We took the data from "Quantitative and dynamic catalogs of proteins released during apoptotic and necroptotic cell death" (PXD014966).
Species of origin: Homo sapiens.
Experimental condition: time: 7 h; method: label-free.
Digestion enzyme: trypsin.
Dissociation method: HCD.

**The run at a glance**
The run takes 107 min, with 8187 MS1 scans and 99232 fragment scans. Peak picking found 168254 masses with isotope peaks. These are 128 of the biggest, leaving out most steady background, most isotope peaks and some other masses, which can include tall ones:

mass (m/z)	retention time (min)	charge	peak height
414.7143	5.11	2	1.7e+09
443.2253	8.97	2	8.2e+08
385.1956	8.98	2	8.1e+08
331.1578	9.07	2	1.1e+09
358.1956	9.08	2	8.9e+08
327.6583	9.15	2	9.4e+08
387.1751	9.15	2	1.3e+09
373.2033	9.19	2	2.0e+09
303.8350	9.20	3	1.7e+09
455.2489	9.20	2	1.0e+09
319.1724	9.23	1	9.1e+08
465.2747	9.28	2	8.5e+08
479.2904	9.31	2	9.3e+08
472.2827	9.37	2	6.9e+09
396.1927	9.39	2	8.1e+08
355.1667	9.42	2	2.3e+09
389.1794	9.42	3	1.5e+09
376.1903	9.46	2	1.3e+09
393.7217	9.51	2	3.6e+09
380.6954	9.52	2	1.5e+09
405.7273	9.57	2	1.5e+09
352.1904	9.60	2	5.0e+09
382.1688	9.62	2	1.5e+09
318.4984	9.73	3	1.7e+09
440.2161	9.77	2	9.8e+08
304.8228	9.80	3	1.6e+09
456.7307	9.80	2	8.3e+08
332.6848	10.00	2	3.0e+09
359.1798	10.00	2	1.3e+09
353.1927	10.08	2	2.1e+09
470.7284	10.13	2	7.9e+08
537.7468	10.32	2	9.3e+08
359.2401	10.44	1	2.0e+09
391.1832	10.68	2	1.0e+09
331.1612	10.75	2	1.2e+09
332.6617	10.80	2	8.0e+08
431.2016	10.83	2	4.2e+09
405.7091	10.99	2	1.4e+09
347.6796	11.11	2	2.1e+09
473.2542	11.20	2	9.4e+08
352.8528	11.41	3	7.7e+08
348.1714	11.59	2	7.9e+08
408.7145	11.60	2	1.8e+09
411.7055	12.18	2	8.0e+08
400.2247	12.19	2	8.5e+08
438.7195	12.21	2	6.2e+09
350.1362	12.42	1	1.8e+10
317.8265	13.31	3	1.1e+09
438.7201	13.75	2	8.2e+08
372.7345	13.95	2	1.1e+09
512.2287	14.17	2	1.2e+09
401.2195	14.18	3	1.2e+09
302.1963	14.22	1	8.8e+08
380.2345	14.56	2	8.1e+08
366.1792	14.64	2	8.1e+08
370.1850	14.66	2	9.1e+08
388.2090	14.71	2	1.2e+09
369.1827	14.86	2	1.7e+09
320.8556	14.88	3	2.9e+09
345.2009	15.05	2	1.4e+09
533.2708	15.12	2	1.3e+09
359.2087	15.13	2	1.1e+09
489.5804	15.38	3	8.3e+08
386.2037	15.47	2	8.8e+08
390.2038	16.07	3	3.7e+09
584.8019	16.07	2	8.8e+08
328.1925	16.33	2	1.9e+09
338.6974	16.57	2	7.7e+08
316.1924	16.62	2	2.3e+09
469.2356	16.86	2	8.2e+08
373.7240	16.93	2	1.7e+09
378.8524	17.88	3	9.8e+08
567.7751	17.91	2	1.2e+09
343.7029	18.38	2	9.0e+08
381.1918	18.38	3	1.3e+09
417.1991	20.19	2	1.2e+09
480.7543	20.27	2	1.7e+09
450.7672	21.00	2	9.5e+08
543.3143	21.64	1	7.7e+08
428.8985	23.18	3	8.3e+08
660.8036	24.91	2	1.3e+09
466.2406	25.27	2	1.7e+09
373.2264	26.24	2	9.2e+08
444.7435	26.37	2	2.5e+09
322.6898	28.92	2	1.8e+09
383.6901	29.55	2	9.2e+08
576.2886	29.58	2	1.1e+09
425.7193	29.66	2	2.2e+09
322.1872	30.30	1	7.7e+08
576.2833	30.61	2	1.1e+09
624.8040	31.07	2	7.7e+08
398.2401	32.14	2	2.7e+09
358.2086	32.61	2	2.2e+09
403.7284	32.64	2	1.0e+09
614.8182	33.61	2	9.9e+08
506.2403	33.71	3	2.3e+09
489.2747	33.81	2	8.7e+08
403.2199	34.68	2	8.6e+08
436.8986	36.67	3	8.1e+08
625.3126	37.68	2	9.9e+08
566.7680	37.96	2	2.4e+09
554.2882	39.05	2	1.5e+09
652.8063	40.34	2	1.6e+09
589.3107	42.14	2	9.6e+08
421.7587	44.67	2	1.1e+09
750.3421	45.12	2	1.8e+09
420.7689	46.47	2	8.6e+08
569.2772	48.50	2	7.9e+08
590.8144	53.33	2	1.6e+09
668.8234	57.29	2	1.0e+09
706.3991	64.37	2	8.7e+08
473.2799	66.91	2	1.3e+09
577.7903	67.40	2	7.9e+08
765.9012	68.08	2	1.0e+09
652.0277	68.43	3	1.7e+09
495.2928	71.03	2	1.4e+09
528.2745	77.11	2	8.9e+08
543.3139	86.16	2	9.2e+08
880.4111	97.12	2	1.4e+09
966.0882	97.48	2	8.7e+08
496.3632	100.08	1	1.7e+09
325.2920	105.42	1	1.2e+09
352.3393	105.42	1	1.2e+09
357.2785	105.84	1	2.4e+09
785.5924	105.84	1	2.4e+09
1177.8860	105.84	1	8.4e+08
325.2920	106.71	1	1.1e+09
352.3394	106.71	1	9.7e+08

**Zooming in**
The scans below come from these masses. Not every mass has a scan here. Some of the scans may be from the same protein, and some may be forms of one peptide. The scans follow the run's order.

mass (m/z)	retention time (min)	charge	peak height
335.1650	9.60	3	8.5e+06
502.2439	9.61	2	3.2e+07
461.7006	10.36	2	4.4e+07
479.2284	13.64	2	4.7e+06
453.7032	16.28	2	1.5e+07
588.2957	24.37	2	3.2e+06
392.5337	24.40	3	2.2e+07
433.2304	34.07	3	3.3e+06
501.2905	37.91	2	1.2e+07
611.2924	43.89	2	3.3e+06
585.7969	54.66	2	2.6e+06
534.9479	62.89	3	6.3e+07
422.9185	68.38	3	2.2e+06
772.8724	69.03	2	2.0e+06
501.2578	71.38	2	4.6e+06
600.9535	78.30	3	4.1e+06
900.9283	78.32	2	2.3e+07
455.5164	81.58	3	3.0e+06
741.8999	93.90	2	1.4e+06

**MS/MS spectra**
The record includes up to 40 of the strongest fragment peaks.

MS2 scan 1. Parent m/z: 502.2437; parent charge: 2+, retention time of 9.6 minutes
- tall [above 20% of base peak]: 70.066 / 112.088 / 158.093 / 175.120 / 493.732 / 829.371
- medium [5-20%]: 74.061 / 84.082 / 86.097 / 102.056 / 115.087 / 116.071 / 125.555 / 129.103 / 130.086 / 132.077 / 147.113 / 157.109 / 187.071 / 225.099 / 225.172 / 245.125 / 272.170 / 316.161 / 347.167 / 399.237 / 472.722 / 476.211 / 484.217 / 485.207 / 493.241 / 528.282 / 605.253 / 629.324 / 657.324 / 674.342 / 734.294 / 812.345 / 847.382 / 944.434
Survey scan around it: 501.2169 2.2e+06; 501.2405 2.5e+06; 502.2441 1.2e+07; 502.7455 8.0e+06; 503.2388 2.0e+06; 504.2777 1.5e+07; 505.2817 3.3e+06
Ion assignments: 175.120 is y1+ +R | 347.167 is y3+ +GD | 476.211 is y4+ +E | 605.253 is y5+ +E | 734.294 is y6+ +E | 847.382 is y7+ +L | 399.237 is b3+ +RLE | 528.282 is b4+ +E | 657.324 is b5+ +E | 829.371 is b7+ +GD | 157.109 is y1-H2O+ | 158.093 is y1-NH3+ | 812.345 is b7-NH3+ | 629.324 is a5+ | 493.241 is p-H2O++ | 493.732 is p-NH3++ | 187.071 is EG internal | 86.097 is L/I immonium | 102.056 is E immonium | 112.088 is R-NH3 immonium
Call: RLEEEGDR
Confidence in the match: confident, 99%

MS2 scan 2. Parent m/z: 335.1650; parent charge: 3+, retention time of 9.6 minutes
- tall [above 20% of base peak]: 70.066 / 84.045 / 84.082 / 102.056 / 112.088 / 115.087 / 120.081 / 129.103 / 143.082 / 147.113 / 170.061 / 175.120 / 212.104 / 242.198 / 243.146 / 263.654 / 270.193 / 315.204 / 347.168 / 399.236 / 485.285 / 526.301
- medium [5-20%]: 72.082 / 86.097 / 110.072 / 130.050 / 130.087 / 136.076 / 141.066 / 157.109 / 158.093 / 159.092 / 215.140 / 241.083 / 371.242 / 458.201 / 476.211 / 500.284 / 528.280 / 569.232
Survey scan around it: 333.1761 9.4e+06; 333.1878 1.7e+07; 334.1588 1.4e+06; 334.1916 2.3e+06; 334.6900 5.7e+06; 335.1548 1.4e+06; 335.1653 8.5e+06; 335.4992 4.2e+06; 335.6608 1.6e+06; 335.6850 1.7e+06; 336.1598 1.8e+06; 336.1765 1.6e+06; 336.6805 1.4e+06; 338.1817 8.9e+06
Same neutral mass as scan 1, in a different charge state and at about the same time. Recurring here: that scan's b3+, b4+, y1+, y3+ and y4+.
Ion assignments: 175.120 is y1+ +R | 347.168 is y3+ +GD | 476.211 is y4+ +E | 270.193 is b2+ +RL | 399.236 is b3+ +E | 528.280 is b4+ +E | 157.109 is y1-H2O+ | 158.093 is y1-NH3+ | 458.201 is y4-H2O+ | 242.198 is a2+ | 371.242 is a3+ | 500.284 is a4+ | 84.045 is E-H2O immonium | 86.097 is L/I immonium | 102.056 is E immonium | 112.088 is R-NH3 immonium
Call: RLEEEGDR
Confidence in the match: confident, 99%

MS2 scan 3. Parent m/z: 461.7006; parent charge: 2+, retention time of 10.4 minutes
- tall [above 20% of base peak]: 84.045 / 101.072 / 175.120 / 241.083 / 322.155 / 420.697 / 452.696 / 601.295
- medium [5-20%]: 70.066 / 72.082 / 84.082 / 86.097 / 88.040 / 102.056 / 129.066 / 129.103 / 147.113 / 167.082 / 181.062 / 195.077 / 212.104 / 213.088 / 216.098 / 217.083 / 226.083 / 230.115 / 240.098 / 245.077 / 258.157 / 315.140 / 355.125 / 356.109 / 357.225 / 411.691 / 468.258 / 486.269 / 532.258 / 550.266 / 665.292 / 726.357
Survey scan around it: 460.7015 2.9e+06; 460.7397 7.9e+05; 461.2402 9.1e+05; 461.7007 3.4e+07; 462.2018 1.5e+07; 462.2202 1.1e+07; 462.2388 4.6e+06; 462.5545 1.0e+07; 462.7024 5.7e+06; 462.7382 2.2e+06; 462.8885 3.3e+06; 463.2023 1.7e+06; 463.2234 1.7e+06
Ion assignments: 175.120 is y1+ +R | 322.155 is y2+ +M[Oxidation] | 550.266 is y4+ +EV | 665.292 is y5+ +D | 258.157 is y2-CH4SO+ | 357.225 is y3-CH4SO+ | 486.269 is y4-CH4SO+ | 532.258 is y4-H2O+ | 601.295 is y5-CH4SO+ | 240.098 is b2-H2O+ | 241.083 is b2-NH3+ | 355.125 is b3-H2O+ | 356.109 is b3-NH3+ | 101.072 is a1+ | 230.115 is a2+ | 452.696 is p-H2O++ | 72.082 is V immonium | 84.045 is E-H2O immonium | 88.040 is D immonium | 102.056 is E immonium
Call: QEDEVM[Oxidation]R
Confidence in the match: confident, 99%

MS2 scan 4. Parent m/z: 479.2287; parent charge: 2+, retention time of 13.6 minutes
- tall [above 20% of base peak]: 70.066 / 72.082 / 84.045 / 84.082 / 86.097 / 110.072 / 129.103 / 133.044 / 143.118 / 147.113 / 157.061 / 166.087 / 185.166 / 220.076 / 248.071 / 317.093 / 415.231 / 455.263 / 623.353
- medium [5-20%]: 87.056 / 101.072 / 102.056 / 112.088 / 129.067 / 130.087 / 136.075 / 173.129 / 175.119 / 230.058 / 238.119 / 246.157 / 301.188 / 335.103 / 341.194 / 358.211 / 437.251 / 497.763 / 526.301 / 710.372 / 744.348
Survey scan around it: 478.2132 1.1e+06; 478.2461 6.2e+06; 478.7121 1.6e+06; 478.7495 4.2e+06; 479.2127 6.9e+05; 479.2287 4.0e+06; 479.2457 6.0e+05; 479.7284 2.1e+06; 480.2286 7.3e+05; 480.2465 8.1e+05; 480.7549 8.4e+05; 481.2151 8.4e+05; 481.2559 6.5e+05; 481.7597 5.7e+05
Ion assignments: 147.113 is y1+ +K | 301.188 is y3+ +PG | 358.211 is y4+ +G | 455.263 is y5+ +P | 526.301 is y6+ +A | 623.353 is y7+ +P | 248.071 is b2+ +C[Carbamidomethyl]S | 335.103 is b3+ +S | 129.103 is y1-H2O+ | 130.087 is y1-NH3+ | 230.058 is b2-H2O+ | 317.093 is b3-H2O+ | 133.044 is a1+ | 220.076 is a2+ | 70.066 is P immonium | 84.082 is K-NH3 immonium
Call: C[Carbamidomethyl]SSPAPGPGK
Confidence in the match: confident, 99%

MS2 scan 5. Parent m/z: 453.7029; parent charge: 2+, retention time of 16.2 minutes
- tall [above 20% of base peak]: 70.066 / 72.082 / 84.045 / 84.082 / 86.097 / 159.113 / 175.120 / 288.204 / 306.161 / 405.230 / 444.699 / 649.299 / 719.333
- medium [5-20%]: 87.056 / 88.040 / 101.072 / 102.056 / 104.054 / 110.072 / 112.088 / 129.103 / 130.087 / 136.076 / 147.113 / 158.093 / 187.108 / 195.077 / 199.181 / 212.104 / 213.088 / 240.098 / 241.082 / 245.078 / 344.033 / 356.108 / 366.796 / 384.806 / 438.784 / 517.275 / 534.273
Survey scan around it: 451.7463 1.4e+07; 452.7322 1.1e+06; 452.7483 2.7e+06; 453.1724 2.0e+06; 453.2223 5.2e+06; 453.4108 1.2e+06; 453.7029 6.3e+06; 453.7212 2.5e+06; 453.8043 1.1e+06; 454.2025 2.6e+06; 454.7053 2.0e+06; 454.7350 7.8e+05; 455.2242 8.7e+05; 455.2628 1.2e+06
Compared with scan 3, this peptide measures about 16.00 Da lighter. The peaks in common include scan 3's y1+. Moved by the same mass: scan 3's y2+ to 306.161, y4+ to 534.273, y5+ to 649.299.
Ion assignments: 175.120 is y1+ +R | 306.161 is y2+ +M | 405.230 is y3+ +V | 534.273 is y4+ +E | 649.299 is y5+ +D | 158.093 is y1-NH3+ | 240.098 is b2-H2O+ | 241.082 is b2-NH3+ | 356.108 is b3-NH3+ | 101.072 is a1+ | 444.699 is p-H2O++ | 72.082 is V immonium | 84.045 is E-H2O immonium | 88.040 is D immonium | 102.056 is E immonium | 104.054 is M immonium | 112.088 is R-NH3 immonium
Call: QEDEVMR
Confidence in the match: confident, 99%

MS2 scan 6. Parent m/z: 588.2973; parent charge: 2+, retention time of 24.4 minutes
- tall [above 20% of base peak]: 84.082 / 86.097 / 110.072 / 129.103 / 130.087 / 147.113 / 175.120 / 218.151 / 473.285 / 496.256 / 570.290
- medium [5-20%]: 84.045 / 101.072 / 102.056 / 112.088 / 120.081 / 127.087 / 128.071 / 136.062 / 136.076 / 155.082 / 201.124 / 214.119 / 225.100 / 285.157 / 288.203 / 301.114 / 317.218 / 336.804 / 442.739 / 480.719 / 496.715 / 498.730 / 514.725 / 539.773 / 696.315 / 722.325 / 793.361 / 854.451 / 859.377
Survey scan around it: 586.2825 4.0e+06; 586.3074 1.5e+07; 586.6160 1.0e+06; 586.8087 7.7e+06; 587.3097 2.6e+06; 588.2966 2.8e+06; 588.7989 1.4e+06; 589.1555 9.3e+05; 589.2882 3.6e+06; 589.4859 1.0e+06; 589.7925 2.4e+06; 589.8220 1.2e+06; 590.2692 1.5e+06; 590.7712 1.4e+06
Ion assignments: 147.113 is y1+ +K | 218.151 is y2+ +A | 317.218 is y3+ +V | 854.451 is y7+ | 496.256 is y8++ +H | 539.773 is y9++ +S | 696.315 is b6+ | 859.377 is b7+ +Y | 129.103 is y1-H2O+ | 130.087 is y1-NH3+ | 201.124 is y2-NH3+ | 84.082 is K-NH3 immonium | 86.097 is L/I immonium | 110.072 is H immonium | 136.076 is Y immonium
Call: PSHC[Carbamidomethyl]TIYVAK
Confidence in the match: confident, 99%

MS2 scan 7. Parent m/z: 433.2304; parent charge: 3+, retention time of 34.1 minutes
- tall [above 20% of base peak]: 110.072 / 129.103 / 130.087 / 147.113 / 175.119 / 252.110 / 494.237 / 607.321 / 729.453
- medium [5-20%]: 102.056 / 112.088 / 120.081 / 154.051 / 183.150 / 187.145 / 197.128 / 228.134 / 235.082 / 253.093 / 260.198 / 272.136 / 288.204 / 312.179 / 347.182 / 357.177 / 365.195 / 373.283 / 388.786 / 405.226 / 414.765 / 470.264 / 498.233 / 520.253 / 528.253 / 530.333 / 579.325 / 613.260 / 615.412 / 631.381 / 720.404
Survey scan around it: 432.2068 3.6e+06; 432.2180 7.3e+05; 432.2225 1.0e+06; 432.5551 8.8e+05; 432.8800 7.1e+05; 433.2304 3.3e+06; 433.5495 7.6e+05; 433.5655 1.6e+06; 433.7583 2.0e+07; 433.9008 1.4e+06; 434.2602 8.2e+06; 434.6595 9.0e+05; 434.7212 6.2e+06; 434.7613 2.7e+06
Ion assignments: 147.113 is y1+ +K | 260.198 is y2+ +L | 272.136 is b2+ +RD | 498.233 is b4+ +PE | 613.260 is b5+ +D | 129.103 is y1-H2O+ | 130.087 is y1-NH3+ | 102.056 is E immonium | 112.088 is R-NH3 immonium
Call: RDPEDPSAVALK
Confidence in the match: probable, 90%
Apparently also in the isolation window: HNLEIIK, charge 2, m/z 433.76; its peaks: 252.110 is b2+ | 365.195 is b3+ | 373.283 is y3+ | 494.237 is b4+ | 607.321 is b5+ | 615.412 is y5+ | 720.404 is b6+ | 729.453 is y6+

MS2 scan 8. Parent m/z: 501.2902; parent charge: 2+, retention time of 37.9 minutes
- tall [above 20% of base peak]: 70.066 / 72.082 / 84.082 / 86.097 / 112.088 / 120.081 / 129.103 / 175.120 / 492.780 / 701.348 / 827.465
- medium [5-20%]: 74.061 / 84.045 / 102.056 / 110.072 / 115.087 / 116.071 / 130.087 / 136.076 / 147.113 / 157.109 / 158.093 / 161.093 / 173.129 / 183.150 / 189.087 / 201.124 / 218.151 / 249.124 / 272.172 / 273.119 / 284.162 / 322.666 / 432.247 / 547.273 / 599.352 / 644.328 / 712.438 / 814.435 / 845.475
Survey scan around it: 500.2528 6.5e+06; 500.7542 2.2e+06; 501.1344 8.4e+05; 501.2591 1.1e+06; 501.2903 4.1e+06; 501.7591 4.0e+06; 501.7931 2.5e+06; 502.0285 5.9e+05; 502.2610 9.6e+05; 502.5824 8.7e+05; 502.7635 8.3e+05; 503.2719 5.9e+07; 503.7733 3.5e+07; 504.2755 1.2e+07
Ion assignments: 175.120 is y1+ +R | 845.475 is y7+ | 599.352 is b5+ | 712.438 is b6+ +I | 827.465 is b7+ +D | 157.109 is y1-H2O+ | 158.093 is y1-NH3+ | 273.119 is y2-NH3+ | 492.780 is p-NH3++ | 173.129 is SL-CO internal | 201.124 is SL internal | 84.045 is E-H2O immonium | 86.097 is L/I immonium | 102.056 is E immonium | 112.088 is R-NH3 immonium
Call: RIESLIDR
Confidence in the match: probable, 95%
Alternatives: RTVLELDR (unlikely, 5%)

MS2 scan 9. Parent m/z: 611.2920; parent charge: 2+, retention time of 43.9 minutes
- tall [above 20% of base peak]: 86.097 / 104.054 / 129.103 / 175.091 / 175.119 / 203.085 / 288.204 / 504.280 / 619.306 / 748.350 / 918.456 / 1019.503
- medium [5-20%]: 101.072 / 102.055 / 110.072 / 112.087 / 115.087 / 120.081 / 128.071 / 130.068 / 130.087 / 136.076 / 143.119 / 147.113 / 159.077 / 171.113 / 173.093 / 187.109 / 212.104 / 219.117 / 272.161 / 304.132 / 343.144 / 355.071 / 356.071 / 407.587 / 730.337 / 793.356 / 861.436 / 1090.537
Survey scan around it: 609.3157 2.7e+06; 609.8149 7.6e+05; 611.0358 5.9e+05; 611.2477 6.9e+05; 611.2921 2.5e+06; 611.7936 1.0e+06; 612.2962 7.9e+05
Ion assignments: 175.119 is y1+ +R | 288.204 is y2+ +L | 504.280 is y4+ +SE | 619.306 is y5+ +D | 748.350 is y6+ +E | 861.436 is y7+ +I | 918.456 is y8+ +G | 1019.503 is y9+ +T | 1090.537 is y10+ +A | 203.085 is b2+ +MA | 304.132 is b3+ +T | 730.337 is y6-H2O+ | 343.144 is b4-H2O+ | 175.091 is a2+ | 143.119 is GI-CO internal | 159.077 is TG internal | 171.113 is GI internal | 173.093 is AT internal | 272.161 is TGI internal | 86.097 is L/I immonium | 102.055 is E immonium | 104.054 is M immonium | 112.087 is R-NH3 immonium
Call: MATGIEDSELR
Confidence in the match: confident, 99%

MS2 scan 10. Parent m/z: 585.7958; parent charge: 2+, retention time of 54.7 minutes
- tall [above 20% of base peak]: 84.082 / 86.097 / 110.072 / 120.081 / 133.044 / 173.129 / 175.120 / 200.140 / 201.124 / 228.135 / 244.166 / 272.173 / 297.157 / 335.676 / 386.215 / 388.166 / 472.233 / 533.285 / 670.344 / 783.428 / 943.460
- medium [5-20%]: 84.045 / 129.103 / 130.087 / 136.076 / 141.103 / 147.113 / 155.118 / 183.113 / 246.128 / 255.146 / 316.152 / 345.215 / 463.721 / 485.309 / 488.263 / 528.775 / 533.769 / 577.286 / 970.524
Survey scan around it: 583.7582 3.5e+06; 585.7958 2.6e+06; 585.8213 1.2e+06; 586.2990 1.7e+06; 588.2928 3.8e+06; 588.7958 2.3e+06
Ion assignments: 175.120 is y1+ +R | 272.173 is y2+ +P | 386.215 is y3+ +N | 533.285 is y4+ +F | 670.344 is y5+ +H | 335.676 is y5++ | 783.428 is y6+ +L | 943.460 is y7+ +C[Carbamidomethyl] | 472.233 is y7++ | 528.775 is y8++ +L | 228.135 is b2+ +NL | 388.166 is b3+ +C[Carbamidomethyl] | 255.146 is y2-NH3+ | 463.721 is y7-NH3++ | 200.140 is a2+ | 577.286 is p-NH3++ | 86.097 is L/I immonium | 110.072 is H immonium | 120.081 is F immonium | 133.044 is C(cam) immonium
Call: NLC[Carbamidomethyl]LHFNPR
Confidence in the match: confident, 99%

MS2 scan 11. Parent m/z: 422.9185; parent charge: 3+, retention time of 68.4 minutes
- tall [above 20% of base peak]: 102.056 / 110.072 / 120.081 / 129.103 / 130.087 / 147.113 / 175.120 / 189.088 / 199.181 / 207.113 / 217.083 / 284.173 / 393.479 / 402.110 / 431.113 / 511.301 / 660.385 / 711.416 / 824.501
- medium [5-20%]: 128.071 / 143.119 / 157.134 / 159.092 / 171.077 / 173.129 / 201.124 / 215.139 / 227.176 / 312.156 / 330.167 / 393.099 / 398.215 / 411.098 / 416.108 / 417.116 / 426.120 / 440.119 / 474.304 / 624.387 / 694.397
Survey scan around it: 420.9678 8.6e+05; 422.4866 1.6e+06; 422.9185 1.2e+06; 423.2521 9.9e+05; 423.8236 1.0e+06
Ion assignments: 147.113 is y1+ +K | 284.173 is y2+ +H | 398.215 is y3+ +N | 511.301 is y4+ +L | 624.387 is y5+ +L | 711.416 is y6+ +S | 824.501 is y7+ +L | 227.176 is b2+ +LI | 129.103 is y1-H2O+ | 130.087 is y1-NH3+ | 694.397 is y6-NH3+ | 199.181 is a2+ | 312.156 is ISE-H2O internal | 330.167 is ISE internal | 102.056 is E immonium | 110.072 is H immonium
Call: LISELSLLNHK
Confidence in the match: confident, 99%

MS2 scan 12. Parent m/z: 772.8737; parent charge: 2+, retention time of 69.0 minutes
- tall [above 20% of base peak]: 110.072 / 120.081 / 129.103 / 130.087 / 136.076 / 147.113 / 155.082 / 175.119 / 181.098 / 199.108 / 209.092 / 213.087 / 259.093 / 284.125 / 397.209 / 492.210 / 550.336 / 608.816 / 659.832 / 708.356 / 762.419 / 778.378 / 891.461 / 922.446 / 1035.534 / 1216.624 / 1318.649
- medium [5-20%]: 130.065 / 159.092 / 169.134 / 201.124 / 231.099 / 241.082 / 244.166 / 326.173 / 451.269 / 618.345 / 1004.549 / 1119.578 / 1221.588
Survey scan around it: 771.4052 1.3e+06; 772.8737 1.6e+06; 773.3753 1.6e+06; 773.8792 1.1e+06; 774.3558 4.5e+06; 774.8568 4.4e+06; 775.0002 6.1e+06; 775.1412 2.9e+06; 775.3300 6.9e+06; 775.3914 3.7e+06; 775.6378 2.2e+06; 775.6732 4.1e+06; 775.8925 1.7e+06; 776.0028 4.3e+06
Ion assignments: 175.119 is y1+ +R | 451.269 is y3+ +LY | 550.336 is y4+ +V | 762.419 is y6+ +PD | 922.446 is y7+ +C[Carbamidomethyl] | 1035.534 is y8+ +L | 1221.588 is y10+ +GE | 1318.649 is y11+ +P | 659.832 is y11++ | 708.356 is y12++ +P | 209.092 is b2-H2O+ | 492.210 is b5-H2O+ | 199.108 is a2+ | 155.082 is PG internal | 213.087 is PD internal | 284.125 is PGE internal | 397.209 is PGEL internal | 136.076 is Y immonium
Call: EPPGELC[Carbamidomethyl]PDVLYR
Confidence in the match: confident, 99%
Apparently also in the isolation window: EEAPDILC[Carbamidomethyl]LQETK, charge 2, m/z 773.38; its peaks: 147.113 is y1+ | 259.093 is b2+ | 618.345 is y5+ | 778.378 is y6+ | 891.461 is y7+ | 1004.549 is y8+ | 1119.578 is y9+ | 1216.624 is y10+

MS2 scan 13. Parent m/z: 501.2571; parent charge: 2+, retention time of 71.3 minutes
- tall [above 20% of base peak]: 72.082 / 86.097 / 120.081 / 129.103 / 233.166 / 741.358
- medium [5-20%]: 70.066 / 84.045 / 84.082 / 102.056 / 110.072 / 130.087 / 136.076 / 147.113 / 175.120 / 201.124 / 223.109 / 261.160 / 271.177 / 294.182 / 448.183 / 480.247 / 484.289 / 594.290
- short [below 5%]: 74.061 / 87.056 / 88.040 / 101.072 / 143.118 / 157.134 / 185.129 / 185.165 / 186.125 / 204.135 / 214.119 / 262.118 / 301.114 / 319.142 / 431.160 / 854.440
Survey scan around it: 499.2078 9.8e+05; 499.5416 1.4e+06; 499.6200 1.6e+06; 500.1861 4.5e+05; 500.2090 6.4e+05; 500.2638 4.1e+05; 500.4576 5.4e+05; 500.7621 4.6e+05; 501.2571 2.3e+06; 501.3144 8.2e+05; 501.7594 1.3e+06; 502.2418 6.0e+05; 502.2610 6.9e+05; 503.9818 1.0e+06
Ion assignments: 147.113 is y1+ +K | 294.182 is y2+ +F | 480.247 is y4+ +GE | 594.290 is y5+ +N | 741.358 is y6+ +F | 854.440 is y7+ +I | 261.160 is b2+ +FI | 129.103 is y1-H2O+ | 130.087 is y1-NH3+ | 233.166 is a2+ | 262.118 is FN internal | 301.114 is NGE internal | 319.142 is FNG internal | 448.183 is FNGE internal | 84.045 is E-H2O immonium | 84.082 is K-NH3 immonium | 86.097 is L/I immonium | 87.056 is N immonium | 102.056 is E immonium | 120.081 is F immonium
Call: FIFNGEFK
Confidence in the match: confident, 99%

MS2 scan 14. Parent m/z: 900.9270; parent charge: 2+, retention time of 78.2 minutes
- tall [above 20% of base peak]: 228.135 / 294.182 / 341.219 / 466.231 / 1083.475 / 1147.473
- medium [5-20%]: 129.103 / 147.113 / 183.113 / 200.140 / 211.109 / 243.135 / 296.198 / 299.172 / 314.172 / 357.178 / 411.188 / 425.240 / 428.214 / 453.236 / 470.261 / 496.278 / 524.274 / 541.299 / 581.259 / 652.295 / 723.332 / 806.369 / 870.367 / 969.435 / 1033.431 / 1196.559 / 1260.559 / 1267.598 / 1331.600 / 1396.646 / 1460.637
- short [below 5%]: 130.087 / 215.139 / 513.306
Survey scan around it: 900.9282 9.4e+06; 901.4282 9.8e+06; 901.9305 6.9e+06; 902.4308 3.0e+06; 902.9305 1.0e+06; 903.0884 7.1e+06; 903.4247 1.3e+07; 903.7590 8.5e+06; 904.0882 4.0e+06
Ion assignments: 147.113 is y1+ +K | 294.182 is y2+ +F | 466.231 is y4+ +GD | 581.259 is y5+ +D | 652.295 is y6+ +A | 723.332 is y7+ +A | 870.367 is y8+ +M[Oxidation] | 1033.431 is y9+ +Y | 1147.473 is y10+ +N | 1260.559 is y11+ +I | 1331.600 is y12+ +A | 1460.637 is y13+ +E | 228.135 is b2+ +LN | 341.219 is b3+ +L | 470.261 is b4+ +E | 541.299 is b5+ +A | 129.103 is y1-H2O+ | 130.087 is y1-NH3+ | 806.369 is y8-CH4SO+ | 969.435 is y9-CH4SO+ | 1083.475 is y10-CH4SO+ | 1196.559 is y11-CH4SO+ | 1267.598 is y12-CH4SO+ | 1396.646 is y13-CH4SO+ | 211.109 is b2-NH3+ | 453.236 is b4-NH3+ | 524.274 is b5-NH3+ | 200.140 is a2+ | 513.306 is a5+ | 215.139 is LE-CO internal | 243.135 is LE internal | 299.172 is AIN internal | 314.172 is LEA internal | 357.178 is NLE internal | 428.214 is NLEA internal
Call: LNLEAINYM[Oxidation]AADGDFK
Confidence in the match: confident, 99%

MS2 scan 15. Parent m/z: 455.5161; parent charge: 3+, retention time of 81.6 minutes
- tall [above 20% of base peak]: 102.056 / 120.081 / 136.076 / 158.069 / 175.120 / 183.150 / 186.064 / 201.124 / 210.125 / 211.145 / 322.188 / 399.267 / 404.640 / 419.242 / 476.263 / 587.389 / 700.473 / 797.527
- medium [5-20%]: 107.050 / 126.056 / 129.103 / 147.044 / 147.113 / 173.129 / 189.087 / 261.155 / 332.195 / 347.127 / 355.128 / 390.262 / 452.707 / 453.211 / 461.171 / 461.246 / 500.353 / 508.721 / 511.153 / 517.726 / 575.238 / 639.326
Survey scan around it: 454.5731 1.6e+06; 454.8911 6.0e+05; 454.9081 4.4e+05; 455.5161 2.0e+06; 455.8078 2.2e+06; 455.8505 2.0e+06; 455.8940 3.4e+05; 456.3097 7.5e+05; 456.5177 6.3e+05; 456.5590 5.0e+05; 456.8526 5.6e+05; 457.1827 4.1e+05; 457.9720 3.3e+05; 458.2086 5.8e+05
Ion assignments: 175.120 is y1+ +R | 322.188 is y2+ +F | 419.242 is y3+ +P | 210.125 is y3++ | 476.263 is y4+ +G | 639.326 is y5+ +Y | 189.087 is a2+ | 102.056 is E immonium | 120.081 is F immonium | 136.076 is Y immonium
Call: SEDLLDYGPFR + an iron(III) ion in place of three protons (+52.911 Da) (site open)
Confidence in the match: probable, 90%

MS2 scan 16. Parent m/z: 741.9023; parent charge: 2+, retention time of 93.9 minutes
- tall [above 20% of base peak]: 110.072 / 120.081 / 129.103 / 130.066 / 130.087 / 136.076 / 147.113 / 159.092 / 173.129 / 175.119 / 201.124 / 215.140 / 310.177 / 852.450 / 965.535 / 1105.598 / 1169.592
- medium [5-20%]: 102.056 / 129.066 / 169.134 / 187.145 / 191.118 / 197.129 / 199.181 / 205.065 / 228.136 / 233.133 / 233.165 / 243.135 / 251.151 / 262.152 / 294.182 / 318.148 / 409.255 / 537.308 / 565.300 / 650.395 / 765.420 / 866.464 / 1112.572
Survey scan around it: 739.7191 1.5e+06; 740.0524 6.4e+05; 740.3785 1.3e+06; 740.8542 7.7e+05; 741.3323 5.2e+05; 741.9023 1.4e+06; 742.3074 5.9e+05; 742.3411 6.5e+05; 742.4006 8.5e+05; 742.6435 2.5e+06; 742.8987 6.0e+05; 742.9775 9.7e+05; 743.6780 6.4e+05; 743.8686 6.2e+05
Ion assignments: 147.113 is y1+ +K | 310.177 is y2+ +Y | 537.308 is y4+ +QV | 650.395 is y5+ +L | 765.420 is y6+ +D | 852.450 is y7+ +S | 965.535 is y8+ +L | 1112.572 is y9+ +M[Oxidation] | 1169.592 is y10+ +G | 201.124 is b2+ +SL | 129.103 is y1-H2O+ | 130.087 is y1-NH3+ | 1105.598 is y10-CH4SO+ | 173.129 is a2+ | 205.065 is GM[Oxidation] internal | 228.136 is QV internal | 318.148 is LGM[Oxidation] internal | 136.076 is Y immonium
Call: SLLGM[Oxidation]LSDLQVYK
Confidence in the match: probable, 90%

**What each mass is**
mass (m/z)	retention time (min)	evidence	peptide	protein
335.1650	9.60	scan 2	RLEEEGDR	CUL4A
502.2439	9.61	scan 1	RLEEEGDR	CUL4A
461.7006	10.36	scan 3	QEDEVM[Oxidation]R	ARPC3
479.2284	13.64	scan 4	C[Carbamidomethyl]SSPAPGPGK	SETD3
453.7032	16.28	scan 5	QEDEVMR	ARPC3
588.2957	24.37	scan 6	PSHC[Carbamidomethyl]TIYVAK	LARS1
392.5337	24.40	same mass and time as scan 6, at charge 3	PSHC[Carbamidomethyl]TIYVAK	LARS1
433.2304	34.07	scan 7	RDPEDPSAVALK	PI4KB
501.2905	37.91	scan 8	RIESLIDR	CUL4A (or a close relative)
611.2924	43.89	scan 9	MATGIEDSELR	CUL4A
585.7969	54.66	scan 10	NLC[Carbamidomethyl]LHFNPR	LGALS1
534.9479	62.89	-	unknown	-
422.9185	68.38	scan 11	LISELSLLNHK	PI4KB
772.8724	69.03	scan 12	EPPGELC[Carbamidomethyl]PDVLYR	MSTO1
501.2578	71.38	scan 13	FIFNGEFK	CUL4A
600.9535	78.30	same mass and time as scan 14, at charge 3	LNLEAINYM[Oxidation]AADGDFK	LGALS1
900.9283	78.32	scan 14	LNLEAINYM[Oxidation]AADGDFK	LGALS1
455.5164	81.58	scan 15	SEDLLDYGPFR and an iron(III) ion in place of three protons (+52.911 Da), position not fixed by the fragments	RPN1
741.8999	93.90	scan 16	SLLGM[Oxidation]LSDLQVYK	CUL4A

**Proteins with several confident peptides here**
- Scans 1, 2, 8, 9, 13 and 16: 5 peptides of Cullin-4A (CUL4A, Q13619). These scans cover residues 216-228, 266-273, 615-625, 654-661 and 735-742 of its 759 residues. 1 of the peptides could also come from a close relative.
- Scans 7 and 11: 2 peptides of Phosphatidylinositol 4-kinase beta (PI4KB, Q9UBF8). These scans cover residues 352-362 and 523-534 of its 816 residues.
- Scans 10 and 14: 2 peptides of Galectin-1 (LGALS1, P09382). These scans cover residues 41-49 and 113-128 of its 135 residues.